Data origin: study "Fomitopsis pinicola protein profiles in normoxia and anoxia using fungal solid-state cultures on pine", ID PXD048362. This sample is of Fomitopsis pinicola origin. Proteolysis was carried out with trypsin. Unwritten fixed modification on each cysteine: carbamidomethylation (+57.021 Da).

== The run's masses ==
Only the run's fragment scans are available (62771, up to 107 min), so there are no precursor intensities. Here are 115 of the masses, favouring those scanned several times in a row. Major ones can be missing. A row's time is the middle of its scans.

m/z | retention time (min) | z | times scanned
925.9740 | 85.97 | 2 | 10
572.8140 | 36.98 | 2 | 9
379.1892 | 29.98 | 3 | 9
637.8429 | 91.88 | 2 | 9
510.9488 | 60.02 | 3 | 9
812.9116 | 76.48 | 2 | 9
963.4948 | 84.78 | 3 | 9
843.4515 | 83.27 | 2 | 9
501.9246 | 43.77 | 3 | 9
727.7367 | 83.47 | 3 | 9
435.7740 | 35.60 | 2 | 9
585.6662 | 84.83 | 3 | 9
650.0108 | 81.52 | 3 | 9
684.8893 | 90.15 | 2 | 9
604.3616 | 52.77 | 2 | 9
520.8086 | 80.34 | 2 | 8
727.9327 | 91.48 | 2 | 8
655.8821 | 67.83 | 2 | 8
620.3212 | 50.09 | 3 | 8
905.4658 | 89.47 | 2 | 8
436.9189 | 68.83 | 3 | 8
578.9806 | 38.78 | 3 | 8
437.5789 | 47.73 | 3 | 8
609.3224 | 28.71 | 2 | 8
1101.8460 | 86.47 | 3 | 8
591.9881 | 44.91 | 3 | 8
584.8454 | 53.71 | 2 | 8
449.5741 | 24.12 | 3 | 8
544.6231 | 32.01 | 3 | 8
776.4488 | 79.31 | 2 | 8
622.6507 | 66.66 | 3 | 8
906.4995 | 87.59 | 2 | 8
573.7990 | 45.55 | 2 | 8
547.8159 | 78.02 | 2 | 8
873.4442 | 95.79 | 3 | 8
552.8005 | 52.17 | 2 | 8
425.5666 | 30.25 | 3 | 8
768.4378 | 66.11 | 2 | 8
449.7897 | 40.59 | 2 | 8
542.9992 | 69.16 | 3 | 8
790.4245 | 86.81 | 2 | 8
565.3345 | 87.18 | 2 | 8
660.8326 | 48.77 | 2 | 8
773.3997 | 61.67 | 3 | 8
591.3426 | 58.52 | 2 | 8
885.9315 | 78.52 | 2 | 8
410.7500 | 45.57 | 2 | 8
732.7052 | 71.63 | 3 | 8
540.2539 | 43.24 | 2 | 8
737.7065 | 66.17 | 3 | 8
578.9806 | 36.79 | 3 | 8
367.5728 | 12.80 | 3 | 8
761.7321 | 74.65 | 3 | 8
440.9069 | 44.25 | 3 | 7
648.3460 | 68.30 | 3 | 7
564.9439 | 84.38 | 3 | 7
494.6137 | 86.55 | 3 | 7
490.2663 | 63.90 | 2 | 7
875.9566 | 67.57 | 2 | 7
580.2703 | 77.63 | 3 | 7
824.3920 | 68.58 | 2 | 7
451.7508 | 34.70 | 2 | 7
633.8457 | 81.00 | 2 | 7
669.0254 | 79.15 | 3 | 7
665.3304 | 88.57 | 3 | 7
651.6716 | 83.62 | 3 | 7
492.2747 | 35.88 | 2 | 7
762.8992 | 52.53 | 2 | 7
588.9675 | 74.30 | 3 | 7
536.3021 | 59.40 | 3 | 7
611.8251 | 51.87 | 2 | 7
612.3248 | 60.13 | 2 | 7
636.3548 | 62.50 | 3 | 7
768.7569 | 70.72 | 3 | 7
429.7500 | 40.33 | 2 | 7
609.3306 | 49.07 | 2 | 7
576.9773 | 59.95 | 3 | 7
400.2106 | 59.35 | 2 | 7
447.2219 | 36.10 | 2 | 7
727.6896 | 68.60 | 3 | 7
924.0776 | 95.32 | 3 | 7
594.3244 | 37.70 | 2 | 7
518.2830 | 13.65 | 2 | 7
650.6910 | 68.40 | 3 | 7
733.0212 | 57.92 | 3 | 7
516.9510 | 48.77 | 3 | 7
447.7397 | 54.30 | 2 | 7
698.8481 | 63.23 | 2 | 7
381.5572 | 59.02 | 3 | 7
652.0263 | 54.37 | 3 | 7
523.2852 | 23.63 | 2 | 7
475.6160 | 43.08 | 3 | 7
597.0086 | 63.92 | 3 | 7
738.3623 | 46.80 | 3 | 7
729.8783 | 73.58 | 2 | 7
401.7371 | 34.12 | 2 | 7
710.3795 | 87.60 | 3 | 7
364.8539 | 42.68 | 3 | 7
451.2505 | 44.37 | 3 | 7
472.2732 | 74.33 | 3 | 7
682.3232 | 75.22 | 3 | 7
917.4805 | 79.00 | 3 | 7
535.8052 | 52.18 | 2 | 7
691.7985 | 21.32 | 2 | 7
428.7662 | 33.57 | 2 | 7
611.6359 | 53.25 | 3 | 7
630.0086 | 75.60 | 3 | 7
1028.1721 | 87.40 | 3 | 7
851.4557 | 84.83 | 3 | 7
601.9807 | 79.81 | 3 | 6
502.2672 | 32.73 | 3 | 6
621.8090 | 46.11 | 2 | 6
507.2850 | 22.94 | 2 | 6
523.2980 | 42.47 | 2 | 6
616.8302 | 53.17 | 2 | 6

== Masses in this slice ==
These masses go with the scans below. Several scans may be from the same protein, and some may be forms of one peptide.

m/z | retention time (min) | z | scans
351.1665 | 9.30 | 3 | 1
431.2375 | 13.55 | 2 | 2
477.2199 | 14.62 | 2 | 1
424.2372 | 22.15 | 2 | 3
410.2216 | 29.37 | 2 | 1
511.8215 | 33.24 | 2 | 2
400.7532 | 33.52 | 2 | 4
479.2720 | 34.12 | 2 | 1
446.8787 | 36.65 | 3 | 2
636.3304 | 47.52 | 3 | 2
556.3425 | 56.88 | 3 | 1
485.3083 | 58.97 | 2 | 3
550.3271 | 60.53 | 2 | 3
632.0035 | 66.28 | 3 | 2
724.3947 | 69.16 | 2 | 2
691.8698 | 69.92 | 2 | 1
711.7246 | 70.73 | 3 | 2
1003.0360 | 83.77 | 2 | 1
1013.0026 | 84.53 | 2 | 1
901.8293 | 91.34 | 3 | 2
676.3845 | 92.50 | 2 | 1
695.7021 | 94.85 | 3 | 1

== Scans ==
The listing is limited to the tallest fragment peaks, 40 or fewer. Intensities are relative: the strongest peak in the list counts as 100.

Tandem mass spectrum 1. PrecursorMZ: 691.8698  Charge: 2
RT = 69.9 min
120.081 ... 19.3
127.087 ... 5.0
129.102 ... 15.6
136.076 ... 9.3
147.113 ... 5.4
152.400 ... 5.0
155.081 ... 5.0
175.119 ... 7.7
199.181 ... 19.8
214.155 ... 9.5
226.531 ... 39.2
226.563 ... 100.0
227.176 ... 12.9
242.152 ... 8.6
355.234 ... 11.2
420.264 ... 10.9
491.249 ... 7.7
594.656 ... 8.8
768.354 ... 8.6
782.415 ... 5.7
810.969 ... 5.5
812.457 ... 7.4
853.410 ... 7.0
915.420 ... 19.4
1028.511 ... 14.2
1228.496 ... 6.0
Candidate: ILQIFNYTDQK (prob. 99%)
Source protein: Dipeptidyl peptidase 3 (FOMPIDRAFT_1021141, S8ELQ5, Fomitopsis schrenkii)
Labelled peaks:
| m/z | ion |
|---|---|
| 120.08 | F immonium |
| 129.10 | y(1)-H2O |
| 136.08 | Y immonium |
| 147.11 | y(1) |
| 199.18 | a(2) |
| 227.18 | b(2) |
| 355.23 | b(3) |
| 491.25 | y(4) |
| 768.35 | y(6) |
| 915.42 | y(7) |
| 1028.51 | y(8) |

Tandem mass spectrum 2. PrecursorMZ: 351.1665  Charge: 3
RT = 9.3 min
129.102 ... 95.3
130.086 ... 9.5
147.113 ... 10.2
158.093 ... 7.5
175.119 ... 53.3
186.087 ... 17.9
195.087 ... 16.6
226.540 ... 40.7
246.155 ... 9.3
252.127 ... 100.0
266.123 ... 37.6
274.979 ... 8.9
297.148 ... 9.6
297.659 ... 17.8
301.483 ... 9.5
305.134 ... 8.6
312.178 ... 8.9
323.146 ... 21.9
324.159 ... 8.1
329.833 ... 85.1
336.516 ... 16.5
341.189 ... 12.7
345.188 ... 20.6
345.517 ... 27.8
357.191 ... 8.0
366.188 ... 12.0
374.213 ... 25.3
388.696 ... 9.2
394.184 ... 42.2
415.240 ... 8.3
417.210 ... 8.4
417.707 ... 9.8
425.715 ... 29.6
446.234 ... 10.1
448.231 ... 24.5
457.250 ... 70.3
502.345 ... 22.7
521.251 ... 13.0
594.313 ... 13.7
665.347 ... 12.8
Candidate: HGQAHM[Oxidation]QAR (prob. 99%)
Source protein: Dipeptidyl peptidase 3 (FOMPIDRAFT_1021141, S8ELQ5, Fomitopsis schrenkii)
Labelled peaks:
| m/z | ion |
|---|---|
| 158.09 | y(1)-NH3 |
| 175.12 | y(1) |
| 195.09 | b(2) |
| 246.16 | y(2) |
| 266.12 | b(5)++ |
| 305.13 | b(3)-H2O |
| 323.15 | b(3) |
| 329.83 | precursor-CH4SO+++ |
| 357.19 | y(3)-NH3 |
| 366.19 | a(4) |
| 374.21 | y(3) |
| 394.18 | b(4) |
| 457.25 | y(4)-CH4SO |
| 521.25 | y(4) |
| 594.31 | y(5)-CH4SO |
| 665.35 | y(6)-CH4SO |

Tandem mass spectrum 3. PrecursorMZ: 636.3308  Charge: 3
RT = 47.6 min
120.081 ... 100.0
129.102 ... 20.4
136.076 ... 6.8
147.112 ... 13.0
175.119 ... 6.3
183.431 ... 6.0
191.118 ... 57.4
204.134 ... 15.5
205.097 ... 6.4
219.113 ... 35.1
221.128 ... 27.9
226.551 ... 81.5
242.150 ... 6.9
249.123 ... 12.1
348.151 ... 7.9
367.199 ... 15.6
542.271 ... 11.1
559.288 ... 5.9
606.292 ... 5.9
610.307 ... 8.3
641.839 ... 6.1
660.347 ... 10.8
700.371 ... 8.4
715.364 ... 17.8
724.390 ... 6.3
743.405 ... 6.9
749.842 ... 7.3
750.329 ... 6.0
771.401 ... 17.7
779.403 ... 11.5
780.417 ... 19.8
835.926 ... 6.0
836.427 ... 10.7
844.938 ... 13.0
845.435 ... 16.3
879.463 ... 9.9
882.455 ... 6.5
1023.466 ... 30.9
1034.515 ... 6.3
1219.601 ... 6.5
Candidate: AFELQVANHELLGHGSGK (prob. 90%)
Source protein: Dipeptidyl peptidase 3 (FOMPIDRAFT_1021141, S8ELQ5, Fomitopsis schrenkii)
Labelled peaks:
| m/z | ion |
|---|---|
| 120.08 | F immonium |
| 129.10 | y(1)-H2O |
| 147.11 | y(1) |
| 191.12 | a(2) |
| 204.13 | y(2) |
| 219.11 | b(2) |
| 242.15 | int(LQ) |
| 348.15 | b(3) |
| 542.27 | y(6) |
| 610.31 | y(12)++ |
| 715.36 | y(14)-NH3++ |
| 771.40 | b(14)-H2O++ |
| 780.42 | b(14)++ |
| 835.93 | y(16)-H2O++ |
| 836.43 | y(16)-NH3++ |
| 844.94 | y(16)++ |
| 845.44 | y(16)++ M+1 |
| 879.46 | y(9)-H2O |
| 1219.60 | y(12) |

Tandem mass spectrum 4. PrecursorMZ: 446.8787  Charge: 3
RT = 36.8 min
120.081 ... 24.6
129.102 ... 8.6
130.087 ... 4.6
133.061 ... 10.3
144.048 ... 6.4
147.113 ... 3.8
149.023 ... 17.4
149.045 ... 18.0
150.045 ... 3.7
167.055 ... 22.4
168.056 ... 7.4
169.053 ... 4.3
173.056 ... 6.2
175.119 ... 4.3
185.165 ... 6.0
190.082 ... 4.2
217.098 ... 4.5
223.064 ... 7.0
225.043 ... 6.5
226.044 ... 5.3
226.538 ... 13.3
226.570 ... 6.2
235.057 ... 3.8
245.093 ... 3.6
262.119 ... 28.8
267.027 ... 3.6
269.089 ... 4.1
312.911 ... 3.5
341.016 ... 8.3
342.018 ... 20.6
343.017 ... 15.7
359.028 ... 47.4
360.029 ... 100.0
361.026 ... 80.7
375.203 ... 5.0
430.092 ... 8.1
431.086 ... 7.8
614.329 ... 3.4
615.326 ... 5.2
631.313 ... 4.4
Candidate: no peptide assigned

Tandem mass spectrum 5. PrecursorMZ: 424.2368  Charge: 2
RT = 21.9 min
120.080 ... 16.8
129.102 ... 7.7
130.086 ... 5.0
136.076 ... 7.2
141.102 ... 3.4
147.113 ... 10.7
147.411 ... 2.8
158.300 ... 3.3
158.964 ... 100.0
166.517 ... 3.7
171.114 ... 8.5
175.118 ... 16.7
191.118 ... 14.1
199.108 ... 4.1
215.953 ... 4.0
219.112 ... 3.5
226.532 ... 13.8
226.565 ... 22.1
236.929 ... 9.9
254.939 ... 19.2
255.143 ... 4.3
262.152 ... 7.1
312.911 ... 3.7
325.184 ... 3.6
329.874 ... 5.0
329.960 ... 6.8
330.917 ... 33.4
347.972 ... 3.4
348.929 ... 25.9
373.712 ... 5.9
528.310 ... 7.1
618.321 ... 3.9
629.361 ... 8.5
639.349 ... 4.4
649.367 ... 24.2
Candidate: not identified

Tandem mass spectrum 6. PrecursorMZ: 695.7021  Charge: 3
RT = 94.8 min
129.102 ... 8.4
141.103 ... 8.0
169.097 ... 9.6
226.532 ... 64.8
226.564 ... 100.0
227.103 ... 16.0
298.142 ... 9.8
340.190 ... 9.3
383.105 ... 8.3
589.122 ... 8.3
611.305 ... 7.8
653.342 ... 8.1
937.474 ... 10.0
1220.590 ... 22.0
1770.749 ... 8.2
Candidate: APELLEVLPWGKDFEVDK (prob. 90%)
Source protein: Dipeptidyl peptidase 3 (FOMPIDRAFT_1021141, S8ELQ5, Fomitopsis schrenkii)
Labelled peaks:
| m/z | ion |
|---|---|
| 129.10 | y(1)-H2O |
| 141.10 | a(2) |
| 169.10 | b(2) |
| 298.14 | b(3) |
| 653.34 | b(6) |
| 937.47 | y(8) |
| 1220.59 | y(10) |

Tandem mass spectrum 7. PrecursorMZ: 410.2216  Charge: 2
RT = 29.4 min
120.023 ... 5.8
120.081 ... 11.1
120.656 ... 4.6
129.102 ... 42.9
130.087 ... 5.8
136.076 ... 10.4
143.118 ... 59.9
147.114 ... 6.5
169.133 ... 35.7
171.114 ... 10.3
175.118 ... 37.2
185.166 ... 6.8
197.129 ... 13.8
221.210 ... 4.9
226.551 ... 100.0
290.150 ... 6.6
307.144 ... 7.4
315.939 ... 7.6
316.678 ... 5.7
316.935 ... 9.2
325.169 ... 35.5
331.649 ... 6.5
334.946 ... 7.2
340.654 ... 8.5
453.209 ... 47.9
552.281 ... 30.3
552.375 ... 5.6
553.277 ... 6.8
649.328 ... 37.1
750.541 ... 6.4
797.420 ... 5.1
Candidate: GLPVYDR (prob. 99%)
Source protein: allantoinase (FOMPIDRAFT_1044069, S8EWD5, Fomitopsis schrenkii)
Labelled peaks:
| m/z | ion |
|---|---|
| 136.08 | Y immonium |
| 143.12 | a(2) |
| 169.13 | int(PV-CO) |
| 171.11 | b(2) |
| 175.12 | y(1) |
| 197.13 | int(PV) |
| 290.15 | y(2) |
| 325.17 | y(5)++ |
| 453.21 | y(3) |
| 552.28 | y(4) |
| 649.33 | y(5) |

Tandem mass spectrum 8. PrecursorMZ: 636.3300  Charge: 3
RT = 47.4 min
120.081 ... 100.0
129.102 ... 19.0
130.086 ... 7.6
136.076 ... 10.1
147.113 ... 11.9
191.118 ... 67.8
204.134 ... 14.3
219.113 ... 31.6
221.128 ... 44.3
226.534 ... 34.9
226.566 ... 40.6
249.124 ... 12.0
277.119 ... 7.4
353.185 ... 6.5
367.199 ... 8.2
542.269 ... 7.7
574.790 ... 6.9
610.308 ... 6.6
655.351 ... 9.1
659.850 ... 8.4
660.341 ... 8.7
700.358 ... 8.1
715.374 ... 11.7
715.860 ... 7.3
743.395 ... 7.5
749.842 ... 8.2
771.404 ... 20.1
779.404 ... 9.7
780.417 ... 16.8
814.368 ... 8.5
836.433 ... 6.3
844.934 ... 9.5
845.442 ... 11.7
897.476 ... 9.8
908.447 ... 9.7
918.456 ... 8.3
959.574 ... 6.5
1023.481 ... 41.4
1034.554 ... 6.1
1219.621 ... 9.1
Same precursor as scan 3 and at about the same time. Shared peaks include scan 3's b(2), b(14)++, y(1), y(2), y(6), y(12), y(12)++ and y(16)++.
Candidate: AFELQVANHELLGHGSGK (prob. 99%)
Source protein: Dipeptidyl peptidase 3 (FOMPIDRAFT_1021141, S8ELQ5, Fomitopsis schrenkii)
Labelled peaks:
| m/z | ion |
|---|---|
| 120.08 | F immonium |
| 129.10 | y(1)-H2O |
| 130.09 | y(1)-NH3 |
| 147.11 | y(1) |
| 191.12 | a(2) |
| 204.13 | y(2) |
| 219.11 | b(2) |
| 249.12 | int(FE-CO) |
| 277.12 | int(FE) |
| 542.27 | y(6) |
| 574.79 | y(11)++ |
| 610.31 | y(12)++ |
| 655.35 | y(7) |
| 659.85 | y(13)++ |
| 715.37 | y(14)-NH3++ |
| 771.40 | b(14)-H2O++ |
| 780.42 | b(14)++ |
| 836.43 | y(16)-NH3++ |
| 844.93 | y(16)++ |
| 845.44 | y(16)++ M+1 |
| 897.48 | y(9) |
| 918.46 | y(17)++ |
| 1034.55 | y(10) |
| 1219.62 | y(12) |

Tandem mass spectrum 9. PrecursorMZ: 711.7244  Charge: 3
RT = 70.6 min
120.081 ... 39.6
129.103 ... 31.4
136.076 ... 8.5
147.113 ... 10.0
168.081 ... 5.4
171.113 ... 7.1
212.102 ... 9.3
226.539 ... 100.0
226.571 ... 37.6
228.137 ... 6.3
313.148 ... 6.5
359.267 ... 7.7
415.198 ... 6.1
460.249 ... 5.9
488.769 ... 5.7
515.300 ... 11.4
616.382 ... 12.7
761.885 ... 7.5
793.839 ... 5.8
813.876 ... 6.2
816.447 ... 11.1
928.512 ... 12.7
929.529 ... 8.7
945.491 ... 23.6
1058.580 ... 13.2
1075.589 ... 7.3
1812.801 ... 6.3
Candidate: KIFVQPNTFIENDEVVLK (prob. 90%)
Source protein: Dipeptidyl peptidase 3 (FOMPIDRAFT_1021141, S8ELQ5, Fomitopsis schrenkii)
Labelled peaks:
| m/z | ion |
|---|---|
| 120.08 | F immonium |
| 129.10 | y(1)-H2O |
| 147.11 | y(1) |
| 313.15 | int(PNT) |
| 359.27 | y(3) |
| 616.38 | b(5) |
| 816.45 | y(7) |
| 928.51 | b(8) |
| 945.49 | y(8) |
| 1058.58 | y(9) |
| 1075.59 | b(9) |

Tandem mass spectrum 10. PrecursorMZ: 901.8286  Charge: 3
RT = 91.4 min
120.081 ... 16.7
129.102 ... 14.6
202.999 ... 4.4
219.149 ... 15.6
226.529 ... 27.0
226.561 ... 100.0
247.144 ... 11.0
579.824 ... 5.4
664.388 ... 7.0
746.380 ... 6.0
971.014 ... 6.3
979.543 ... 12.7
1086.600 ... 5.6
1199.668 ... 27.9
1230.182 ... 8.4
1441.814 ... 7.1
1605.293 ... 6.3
Candidate: VFTGQNVFVDGVLKPATVVVDLNSGK (prob. 60%)
Source protein: allantoinase (FOMPIDRAFT_1044069, S8EWD5, Fomitopsis schrenkii), if the peptide is right
Labelled peaks:
| m/z | ion |
|---|---|
| 120.08 | F immonium |
| 129.10 | y(1)-H2O |
| 219.15 | a(2) |
| 247.14 | b(2) |
| 664.39 | y(13)++ |
| 746.38 | b(7) |
| 979.54 | y(19)++ |
| 1199.67 | y(12) |

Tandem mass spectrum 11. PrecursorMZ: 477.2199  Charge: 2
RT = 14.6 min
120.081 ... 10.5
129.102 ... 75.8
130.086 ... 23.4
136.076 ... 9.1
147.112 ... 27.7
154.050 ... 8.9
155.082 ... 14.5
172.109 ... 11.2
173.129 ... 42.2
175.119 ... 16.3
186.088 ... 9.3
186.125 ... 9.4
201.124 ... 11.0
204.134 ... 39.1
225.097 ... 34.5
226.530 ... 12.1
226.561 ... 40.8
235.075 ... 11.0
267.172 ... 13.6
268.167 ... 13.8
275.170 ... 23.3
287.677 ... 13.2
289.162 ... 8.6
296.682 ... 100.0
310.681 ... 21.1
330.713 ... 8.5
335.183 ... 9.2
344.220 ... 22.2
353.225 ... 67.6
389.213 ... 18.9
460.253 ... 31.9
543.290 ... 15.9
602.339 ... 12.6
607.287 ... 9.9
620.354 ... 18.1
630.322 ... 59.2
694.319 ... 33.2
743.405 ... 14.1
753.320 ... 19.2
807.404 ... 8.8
Candidate: not identified
Part of the spectrum fits: HSKPGLLSM[Oxidation]ANAGK [z=3] - y(1) 147.11, y(2) 204.13, b(2) 225.10, y(3) 275.17, y(4) 389.21, y(5) 460.25, y(6) 607.29, b(6) 620.35, y(7) 694.32, y(8) 807.40

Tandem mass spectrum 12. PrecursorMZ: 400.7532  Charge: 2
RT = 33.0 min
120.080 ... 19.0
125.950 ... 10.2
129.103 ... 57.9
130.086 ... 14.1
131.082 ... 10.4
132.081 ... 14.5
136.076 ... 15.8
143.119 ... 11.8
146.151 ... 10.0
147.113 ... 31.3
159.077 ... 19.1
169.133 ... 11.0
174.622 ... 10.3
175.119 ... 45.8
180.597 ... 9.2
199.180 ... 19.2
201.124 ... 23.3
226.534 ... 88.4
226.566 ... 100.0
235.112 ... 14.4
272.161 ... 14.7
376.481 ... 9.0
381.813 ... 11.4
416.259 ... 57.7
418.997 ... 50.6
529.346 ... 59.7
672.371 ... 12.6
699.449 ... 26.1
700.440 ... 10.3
Candidate: TGLILQR (prob. 90%)
Source protein: Aminoglycoside phosphotransferase domain-containing protein (FOMPIDRAFT_1019415, S8F0Y1, Fomitopsis schrenkii)
Labelled peaks:
| m/z | ion |
|---|---|
| 131.08 | a(2) |
| 159.08 | b(2) |
| 175.12 | y(1) |
| 272.16 | b(3) |
| 416.26 | y(3) |
| 529.35 | y(4) |
| 699.45 | y(6) |

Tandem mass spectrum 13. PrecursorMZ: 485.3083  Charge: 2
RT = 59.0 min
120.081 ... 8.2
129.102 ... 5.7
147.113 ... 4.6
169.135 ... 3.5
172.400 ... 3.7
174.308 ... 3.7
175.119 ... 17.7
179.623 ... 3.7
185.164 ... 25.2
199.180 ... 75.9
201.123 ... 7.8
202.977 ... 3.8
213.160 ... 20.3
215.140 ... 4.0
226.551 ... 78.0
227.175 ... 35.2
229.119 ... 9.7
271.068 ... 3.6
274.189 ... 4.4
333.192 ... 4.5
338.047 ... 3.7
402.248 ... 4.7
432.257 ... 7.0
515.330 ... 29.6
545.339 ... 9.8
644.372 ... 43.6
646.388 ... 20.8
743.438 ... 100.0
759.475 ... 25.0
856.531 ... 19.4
Candidate: LLVELQVR (prob. 99%)
Source protein: Dipeptidyl peptidase 3 (FOMPIDRAFT_1021141, S8ELQ5, Fomitopsis schrenkii)
Labelled peaks:
| m/z | ion |
|---|---|
| 175.12 | y(1) |
| 185.16 | int(LV-CO) |
| 199.18 | a(2) |
| 201.12 | int(VE-CO) |
| 213.16 | int(LV) |
| 227.18 | b(2) |
| 229.12 | int(VE) |
| 274.19 | y(2) |
| 402.25 | y(3) |
| 515.33 | y(4) |
| 644.37 | y(5) |
| 743.44 | y(6) |
| 856.53 | y(7) |

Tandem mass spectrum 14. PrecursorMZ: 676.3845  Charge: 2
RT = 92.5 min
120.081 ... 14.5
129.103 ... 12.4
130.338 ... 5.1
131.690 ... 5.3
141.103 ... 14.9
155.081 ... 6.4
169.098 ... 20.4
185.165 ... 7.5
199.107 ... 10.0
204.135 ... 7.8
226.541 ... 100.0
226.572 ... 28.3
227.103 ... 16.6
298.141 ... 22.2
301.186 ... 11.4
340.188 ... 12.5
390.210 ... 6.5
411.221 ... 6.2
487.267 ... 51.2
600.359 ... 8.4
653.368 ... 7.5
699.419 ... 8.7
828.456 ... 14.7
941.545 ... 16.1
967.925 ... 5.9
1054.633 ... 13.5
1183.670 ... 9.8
Compared with scan 6, this peptide measures about 733.33 Da lighter. Recurring here: that scan's b(2) and b(3). Shifted by that mass: that scan's y(10) to 487.27 (y(4) here).
Candidate: APELLEVLPWGK (prob. 99%)
Source protein: Dipeptidyl peptidase 3 (FOMPIDRAFT_1021141, S8ELQ5, Fomitopsis schrenkii)
Labelled peaks:
| m/z | ion |
|---|---|
| 129.10 | y(1)-H2O |
| 141.10 | a(2) |
| 169.10 | b(2) |
| 199.11 | int(PE-CO) |
| 204.14 | y(2) |
| 227.10 | int(PE) |
| 298.14 | b(3) |
| 340.19 | int(PEL) |
| 390.21 | y(3) |
| 411.22 | b(4) |
| 487.27 | y(4) |
| 600.36 | y(5) |
| 699.42 | y(6) |
| 828.46 | y(7) |
| 941.55 | y(8) |
| 1054.63 | y(9) |
| 1183.67 | y(10) |

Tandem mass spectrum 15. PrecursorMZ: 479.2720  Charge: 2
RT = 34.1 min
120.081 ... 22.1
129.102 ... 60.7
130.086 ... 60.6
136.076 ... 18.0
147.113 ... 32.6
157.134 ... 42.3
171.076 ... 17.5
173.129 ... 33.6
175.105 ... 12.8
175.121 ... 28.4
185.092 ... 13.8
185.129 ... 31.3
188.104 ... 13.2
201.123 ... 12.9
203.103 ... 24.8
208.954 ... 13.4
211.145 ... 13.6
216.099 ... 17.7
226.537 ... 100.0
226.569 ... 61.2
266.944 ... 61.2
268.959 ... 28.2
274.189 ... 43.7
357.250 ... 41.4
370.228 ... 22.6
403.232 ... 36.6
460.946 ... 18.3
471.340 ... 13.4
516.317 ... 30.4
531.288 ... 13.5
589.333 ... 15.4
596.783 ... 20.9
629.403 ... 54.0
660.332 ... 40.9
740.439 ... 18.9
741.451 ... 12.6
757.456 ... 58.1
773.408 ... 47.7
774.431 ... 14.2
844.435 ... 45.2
Candidate: LALEQVER (prob. 98%)
Source protein: Aminoglycoside phosphotransferase domain-containing protein (FOMPIDRAFT_1019415, S8F0Y1, Fomitopsis schrenkii)
Labelled peaks:
| m/z | ion |
|---|---|
| 157.13 | a(2) |
| 175.12 | y(1) |
| 185.13 | b(2) |
| 403.23 | y(3) |
| 531.29 | y(4) |
| 660.33 | y(5) |
| 773.41 | y(6) |

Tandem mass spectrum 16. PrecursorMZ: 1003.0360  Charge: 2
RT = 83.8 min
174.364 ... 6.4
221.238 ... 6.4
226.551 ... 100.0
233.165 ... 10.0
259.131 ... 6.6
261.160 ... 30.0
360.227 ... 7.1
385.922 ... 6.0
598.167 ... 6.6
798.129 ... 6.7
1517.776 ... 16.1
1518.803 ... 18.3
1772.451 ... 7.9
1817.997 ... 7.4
Candidate: IFVQPNTFIENDEVVLK (prob. 60%)
Source protein: Dipeptidyl peptidase 3 (FOMPIDRAFT_1021141, S8ELQ5, Fomitopsis schrenkii), if the peptide is right
Labelled peaks:
| m/z | ion |
|---|---|
| 233.17 | a(2) |
| 261.16 | b(2) |
| 360.23 | b(3) |
| 1517.78 | y(13) |

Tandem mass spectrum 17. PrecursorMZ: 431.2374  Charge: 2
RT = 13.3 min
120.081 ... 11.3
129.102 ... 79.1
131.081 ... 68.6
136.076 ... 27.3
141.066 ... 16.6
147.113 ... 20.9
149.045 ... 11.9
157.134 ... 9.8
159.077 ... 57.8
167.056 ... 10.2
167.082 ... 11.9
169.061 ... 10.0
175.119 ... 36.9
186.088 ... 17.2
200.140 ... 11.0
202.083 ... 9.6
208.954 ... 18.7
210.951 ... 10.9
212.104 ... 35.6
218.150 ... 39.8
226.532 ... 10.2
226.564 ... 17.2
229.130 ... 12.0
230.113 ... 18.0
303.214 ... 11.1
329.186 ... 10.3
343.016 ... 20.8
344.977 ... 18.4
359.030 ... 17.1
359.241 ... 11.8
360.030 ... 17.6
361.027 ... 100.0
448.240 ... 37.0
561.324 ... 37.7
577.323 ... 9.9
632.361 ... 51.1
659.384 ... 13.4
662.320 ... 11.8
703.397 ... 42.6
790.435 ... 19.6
Candidate: ASAALTEAK (prob. 99%)
Source protein: Dipeptidyl peptidase 3 (FOMPIDRAFT_1021141, S8ELQ5, Fomitopsis schrenkii)
Labelled peaks:
| m/z | ion |
|---|---|
| 129.10 | y(1)-H2O |
| 131.08 | a(2) |
| 141.07 | b(2)-H2O |
| 147.11 | y(1) |
| 159.08 | b(2) |
| 200.14 | y(2)-H2O |
| 212.10 | b(3)-H2O |
| 218.15 | y(2) |
| 230.11 | b(3) |
| 329.19 | y(3)-H2O |
| 448.24 | y(4) |
| 561.32 | y(5) |
| 632.36 | y(6) |
| 703.40 | y(7) |
| 790.44 | y(8) |

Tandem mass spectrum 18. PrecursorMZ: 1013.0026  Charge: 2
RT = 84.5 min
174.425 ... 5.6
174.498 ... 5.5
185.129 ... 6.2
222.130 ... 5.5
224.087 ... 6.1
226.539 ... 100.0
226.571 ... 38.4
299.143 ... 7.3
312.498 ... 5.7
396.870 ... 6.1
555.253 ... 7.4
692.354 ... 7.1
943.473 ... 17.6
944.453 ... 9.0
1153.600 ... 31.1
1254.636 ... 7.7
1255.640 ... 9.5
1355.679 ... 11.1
Candidate: YYTELTTPLPGWEGEIR (prob. 90%)
Source protein: Dipeptidyl peptidase 3 (FOMPIDRAFT_1021141, S8ELQ5, Fomitopsis schrenkii)
Labelled peaks:
| m/z | ion |
|---|---|
| 299.14 | a(2) |
| 943.47 | y(8) |
| 1153.60 | y(10) |
| 1254.64 | y(11) |
| 1255.64 | y(11) M+1 |
| 1355.68 | y(12) |

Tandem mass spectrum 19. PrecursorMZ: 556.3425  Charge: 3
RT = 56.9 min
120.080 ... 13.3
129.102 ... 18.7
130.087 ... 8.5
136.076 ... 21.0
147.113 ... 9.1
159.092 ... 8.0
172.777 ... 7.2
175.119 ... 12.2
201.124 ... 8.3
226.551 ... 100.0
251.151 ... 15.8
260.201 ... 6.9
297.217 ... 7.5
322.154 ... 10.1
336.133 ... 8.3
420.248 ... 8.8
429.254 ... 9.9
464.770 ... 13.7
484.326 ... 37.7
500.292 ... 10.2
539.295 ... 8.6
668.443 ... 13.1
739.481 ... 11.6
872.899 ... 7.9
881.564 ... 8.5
Candidate: LHVVHLSAAAALPLVR (prob. 90%)
Source protein: allantoinase (FOMPIDRAFT_1044069, S8EWD5, Fomitopsis schrenkii)
Labelled peaks:
| m/z | ion |
|---|---|
| 175.12 | y(1) |
| 251.15 | b(2) |
| 420.25 | b(8)-H2O++ |
| 429.25 | b(8)++ |
| 464.77 | b(9)++ |
| 484.33 | y(4) |
| 500.29 | b(10)++ |
| 668.44 | y(6) |
| 739.48 | y(7) |
| 881.56 | y(9) |

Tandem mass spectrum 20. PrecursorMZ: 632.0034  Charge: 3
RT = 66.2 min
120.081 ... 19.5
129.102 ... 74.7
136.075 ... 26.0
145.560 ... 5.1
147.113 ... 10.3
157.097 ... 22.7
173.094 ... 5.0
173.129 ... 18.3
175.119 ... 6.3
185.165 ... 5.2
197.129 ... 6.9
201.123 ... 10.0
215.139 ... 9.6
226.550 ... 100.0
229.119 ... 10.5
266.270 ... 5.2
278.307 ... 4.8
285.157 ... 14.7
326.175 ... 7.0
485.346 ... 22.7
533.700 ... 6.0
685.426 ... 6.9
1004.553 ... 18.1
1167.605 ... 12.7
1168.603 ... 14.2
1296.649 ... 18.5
Candidate: GVQLTVEYGDFAEPLKK (prob. 99%)
Source protein: Dipeptidyl peptidase 3 (FOMPIDRAFT_1021141, S8ELQ5, Fomitopsis schrenkii)
Labelled peaks:
| m/z | ion |
|---|---|
| 120.08 | F immonium |
| 129.10 | a(2) |
| 136.08 | Y immonium |
| 147.11 | y(1) |
| 157.10 | b(2) |
| 173.13 | int(TV-CO) |
| 197.13 | int(LT-H2O) |
| 201.12 | int(TV) |
| 215.14 | int(LT) |
| 229.12 | int(VE) |
| 285.16 | b(3) |
| 485.35 | y(4) |
| 685.43 | y(6) |
| 1004.55 | y(9) |
| 1167.61 | y(10) |
| 1168.60 | y(10) M+1 |
| 1296.65 | y(11) |

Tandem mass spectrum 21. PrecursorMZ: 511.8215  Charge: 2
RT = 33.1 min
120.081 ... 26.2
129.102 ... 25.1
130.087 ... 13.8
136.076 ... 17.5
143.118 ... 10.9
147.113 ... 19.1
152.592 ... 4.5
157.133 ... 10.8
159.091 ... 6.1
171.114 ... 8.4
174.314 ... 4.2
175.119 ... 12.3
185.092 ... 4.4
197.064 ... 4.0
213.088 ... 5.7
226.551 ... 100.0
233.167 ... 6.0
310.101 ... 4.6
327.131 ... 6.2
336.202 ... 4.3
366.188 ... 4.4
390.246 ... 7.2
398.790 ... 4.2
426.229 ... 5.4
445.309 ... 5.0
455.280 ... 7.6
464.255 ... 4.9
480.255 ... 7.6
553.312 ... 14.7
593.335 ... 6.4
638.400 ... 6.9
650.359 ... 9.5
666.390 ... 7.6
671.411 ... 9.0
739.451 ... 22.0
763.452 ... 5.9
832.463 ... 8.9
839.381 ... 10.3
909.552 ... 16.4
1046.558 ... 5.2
Candidate: LGITQHLIK (prob. 99%)
Source protein: Dipeptidyl peptidase 3 (FOMPIDRAFT_1021141, S8ELQ5, Fomitopsis schrenkii)
Labelled peaks:
| m/z | ion |
|---|---|
| 129.10 | y(1)-H2O |
| 130.09 | y(1)-NH3 |
| 143.12 | a(2) |
| 147.11 | y(1) |
| 171.11 | b(2) |
| 455.28 | y(8)++ |
| 480.26 | int(ITQH) |
| 638.40 | y(5) |
| 650.36 | b(6) |
| 739.45 | y(6) |
| 763.45 | b(7) |
| 909.55 | y(8) |

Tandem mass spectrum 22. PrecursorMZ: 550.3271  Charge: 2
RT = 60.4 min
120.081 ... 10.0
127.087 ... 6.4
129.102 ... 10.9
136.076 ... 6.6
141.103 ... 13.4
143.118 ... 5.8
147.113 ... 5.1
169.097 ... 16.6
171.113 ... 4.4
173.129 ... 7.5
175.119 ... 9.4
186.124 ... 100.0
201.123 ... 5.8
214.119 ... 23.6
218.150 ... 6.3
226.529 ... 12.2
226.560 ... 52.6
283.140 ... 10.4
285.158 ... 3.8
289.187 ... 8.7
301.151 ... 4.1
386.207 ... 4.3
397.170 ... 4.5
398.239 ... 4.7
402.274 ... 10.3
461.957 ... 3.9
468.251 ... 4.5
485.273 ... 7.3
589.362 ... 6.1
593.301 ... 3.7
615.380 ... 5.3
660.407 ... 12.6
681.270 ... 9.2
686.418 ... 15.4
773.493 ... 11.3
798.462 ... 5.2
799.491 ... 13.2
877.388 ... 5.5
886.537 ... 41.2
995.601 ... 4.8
Candidate: NVSLANVLAAK (prob. 99%)
Source protein: Dipeptidyl peptidase 3 (FOMPIDRAFT_1021141, S8ELQ5, Fomitopsis schrenkii)
Labelled peaks:
| m/z | ion |
|---|---|
| 129.10 | y(1)-H2O |
| 147.11 | y(1) |
| 186.12 | a(2) |
| 201.12 | y(2)-NH3 |
| 214.12 | b(2) |
| 218.15 | y(2) |
| 283.14 | b(3)-H2O |
| 285.16 | int(ANV) |
| 289.19 | y(3) |
| 301.15 | b(3) |
| 398.24 | int(LANV) |
| 402.27 | y(4) |
| 468.25 | b(5)-NH3 |
| 485.27 | b(5) |
| 615.38 | y(6) |
| 686.42 | y(7) |
| 886.54 | y(9) |

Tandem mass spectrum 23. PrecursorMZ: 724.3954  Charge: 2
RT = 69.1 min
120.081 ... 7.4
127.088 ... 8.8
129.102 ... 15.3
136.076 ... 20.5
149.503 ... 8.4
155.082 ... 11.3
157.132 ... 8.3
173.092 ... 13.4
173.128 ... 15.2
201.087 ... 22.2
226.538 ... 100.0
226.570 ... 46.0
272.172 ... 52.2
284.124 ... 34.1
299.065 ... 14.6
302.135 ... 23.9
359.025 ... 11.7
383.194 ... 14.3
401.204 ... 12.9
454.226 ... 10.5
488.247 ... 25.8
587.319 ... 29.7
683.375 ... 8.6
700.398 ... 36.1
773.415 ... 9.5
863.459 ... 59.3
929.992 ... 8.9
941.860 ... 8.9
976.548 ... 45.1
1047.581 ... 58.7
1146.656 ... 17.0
Candidate: AETVALYLVSEPR (prob. 99%)
Source protein: Dipeptidyl peptidase 3 (FOMPIDRAFT_1021141, S8ELQ5, Fomitopsis schrenkii)
Labelled peaks:
| m/z | ion |
|---|---|
| 136.08 | Y immonium |
| 173.09 | a(2) |
| 201.09 | b(2) |
| 272.17 | y(2) |
| 284.12 | b(3)-H2O |
| 302.14 | b(3) |
| 383.19 | b(4)-H2O |
| 401.20 | b(4) |
| 454.23 | b(5)-H2O |
| 488.25 | y(4) |
| 587.32 | y(5) |
| 683.38 | y(6)-NH3 |
| 700.40 | y(6) |
| 863.46 | y(7) |
| 976.55 | y(8) |
| 1047.58 | b(10) |
| 1146.66 | y(10) |

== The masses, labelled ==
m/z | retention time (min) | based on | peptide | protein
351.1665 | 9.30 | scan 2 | HGQAHM[Oxidation]QAR | Dipeptidyl peptidase 3 (S8ELQ5)
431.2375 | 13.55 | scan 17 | ASAALTEAK | Dipeptidyl peptidase 3 (S8ELQ5)
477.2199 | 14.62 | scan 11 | unlabelled | -
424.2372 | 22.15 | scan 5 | unlabelled | -
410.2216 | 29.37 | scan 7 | GLPVYDR | allantoinase (S8EWD5)
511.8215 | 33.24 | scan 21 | LGITQHLIK | Dipeptidyl peptidase 3 (S8ELQ5)
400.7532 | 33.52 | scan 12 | TGLILQR | Aminoglycoside phosphotransferase domain-containing protein (S8F0Y1)
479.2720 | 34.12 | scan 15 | LALEQVER | Aminoglycoside phosphotransferase domain-containing protein (S8F0Y1)
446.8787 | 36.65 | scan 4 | unlabelled | -
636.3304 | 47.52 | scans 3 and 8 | AFELQVANHELLGHGSGK | Dipeptidyl peptidase 3 (S8ELQ5)
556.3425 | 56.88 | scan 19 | LHVVHLSAAAALPLVR | allantoinase (S8EWD5)
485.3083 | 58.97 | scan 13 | LLVELQVR | Dipeptidyl peptidase 3 (S8ELQ5)
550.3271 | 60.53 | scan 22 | NVSLANVLAAK | Dipeptidyl peptidase 3 (S8ELQ5)
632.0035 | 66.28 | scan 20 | GVQLTVEYGDFAEPLKK | Dipeptidyl peptidase 3 (S8ELQ5)
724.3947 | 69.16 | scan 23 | AETVALYLVSEPR | Dipeptidyl peptidase 3 (S8ELQ5)
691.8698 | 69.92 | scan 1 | ILQIFNYTDQK | Dipeptidyl peptidase 3 (S8ELQ5)
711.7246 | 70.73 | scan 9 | KIFVQPNTFIENDEVVLK | Dipeptidyl peptidase 3 (S8ELQ5)
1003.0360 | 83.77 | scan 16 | IFVQPNTFIENDEVVLK (uncertain) | Dipeptidyl peptidase 3 (S8ELQ5), if the peptide is right
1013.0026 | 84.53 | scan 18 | YYTELTTPLPGWEGEIR | Dipeptidyl peptidase 3 (S8ELQ5)
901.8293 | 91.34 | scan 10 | VFTGQNVFVDGVLKPATVVVDLNSGK (uncertain) | allantoinase (S8EWD5), if the peptide is right
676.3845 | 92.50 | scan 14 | APELLEVLPWGK | Dipeptidyl peptidase 3 (S8ELQ5)
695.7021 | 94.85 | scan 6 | APELLEVLPWGKDFEVDK | Dipeptidyl peptidase 3 (S8ELQ5)

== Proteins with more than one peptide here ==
- Scans 1, 2, 3, 6, 8, 9, 13, 14, 17, 18, 20, 21, 22 and 23: 13 peptides of Dipeptidyl peptidase 3 (FOMPIDRAFT_1021141, S8ELQ5, Fomitopsis schrenkii). These scans cover residues 234-259, 343-360, 399-409, 433-450, 502-525, 556-573, 612-619, 631-647 and 658-675 of its 693 residues. Scan 16 may belong here too.
- Scans 7 and 19: 2 peptides of allantoinase (FOMPIDRAFT_1044069, S8EWD5, Fomitopsis schrenkii). These scans cover residues 245-260 and 441-447 of its 465 residues. Scan 10 may belong here too.
- Scans 12 and 15: 2 peptides of Aminoglycoside phosphotransferase domain-containing protein (FOMPIDRAFT_1019415, S8F0Y1, Fomitopsis schrenkii). These scans cover residues 89-95 and 186-193 of its 314 residues.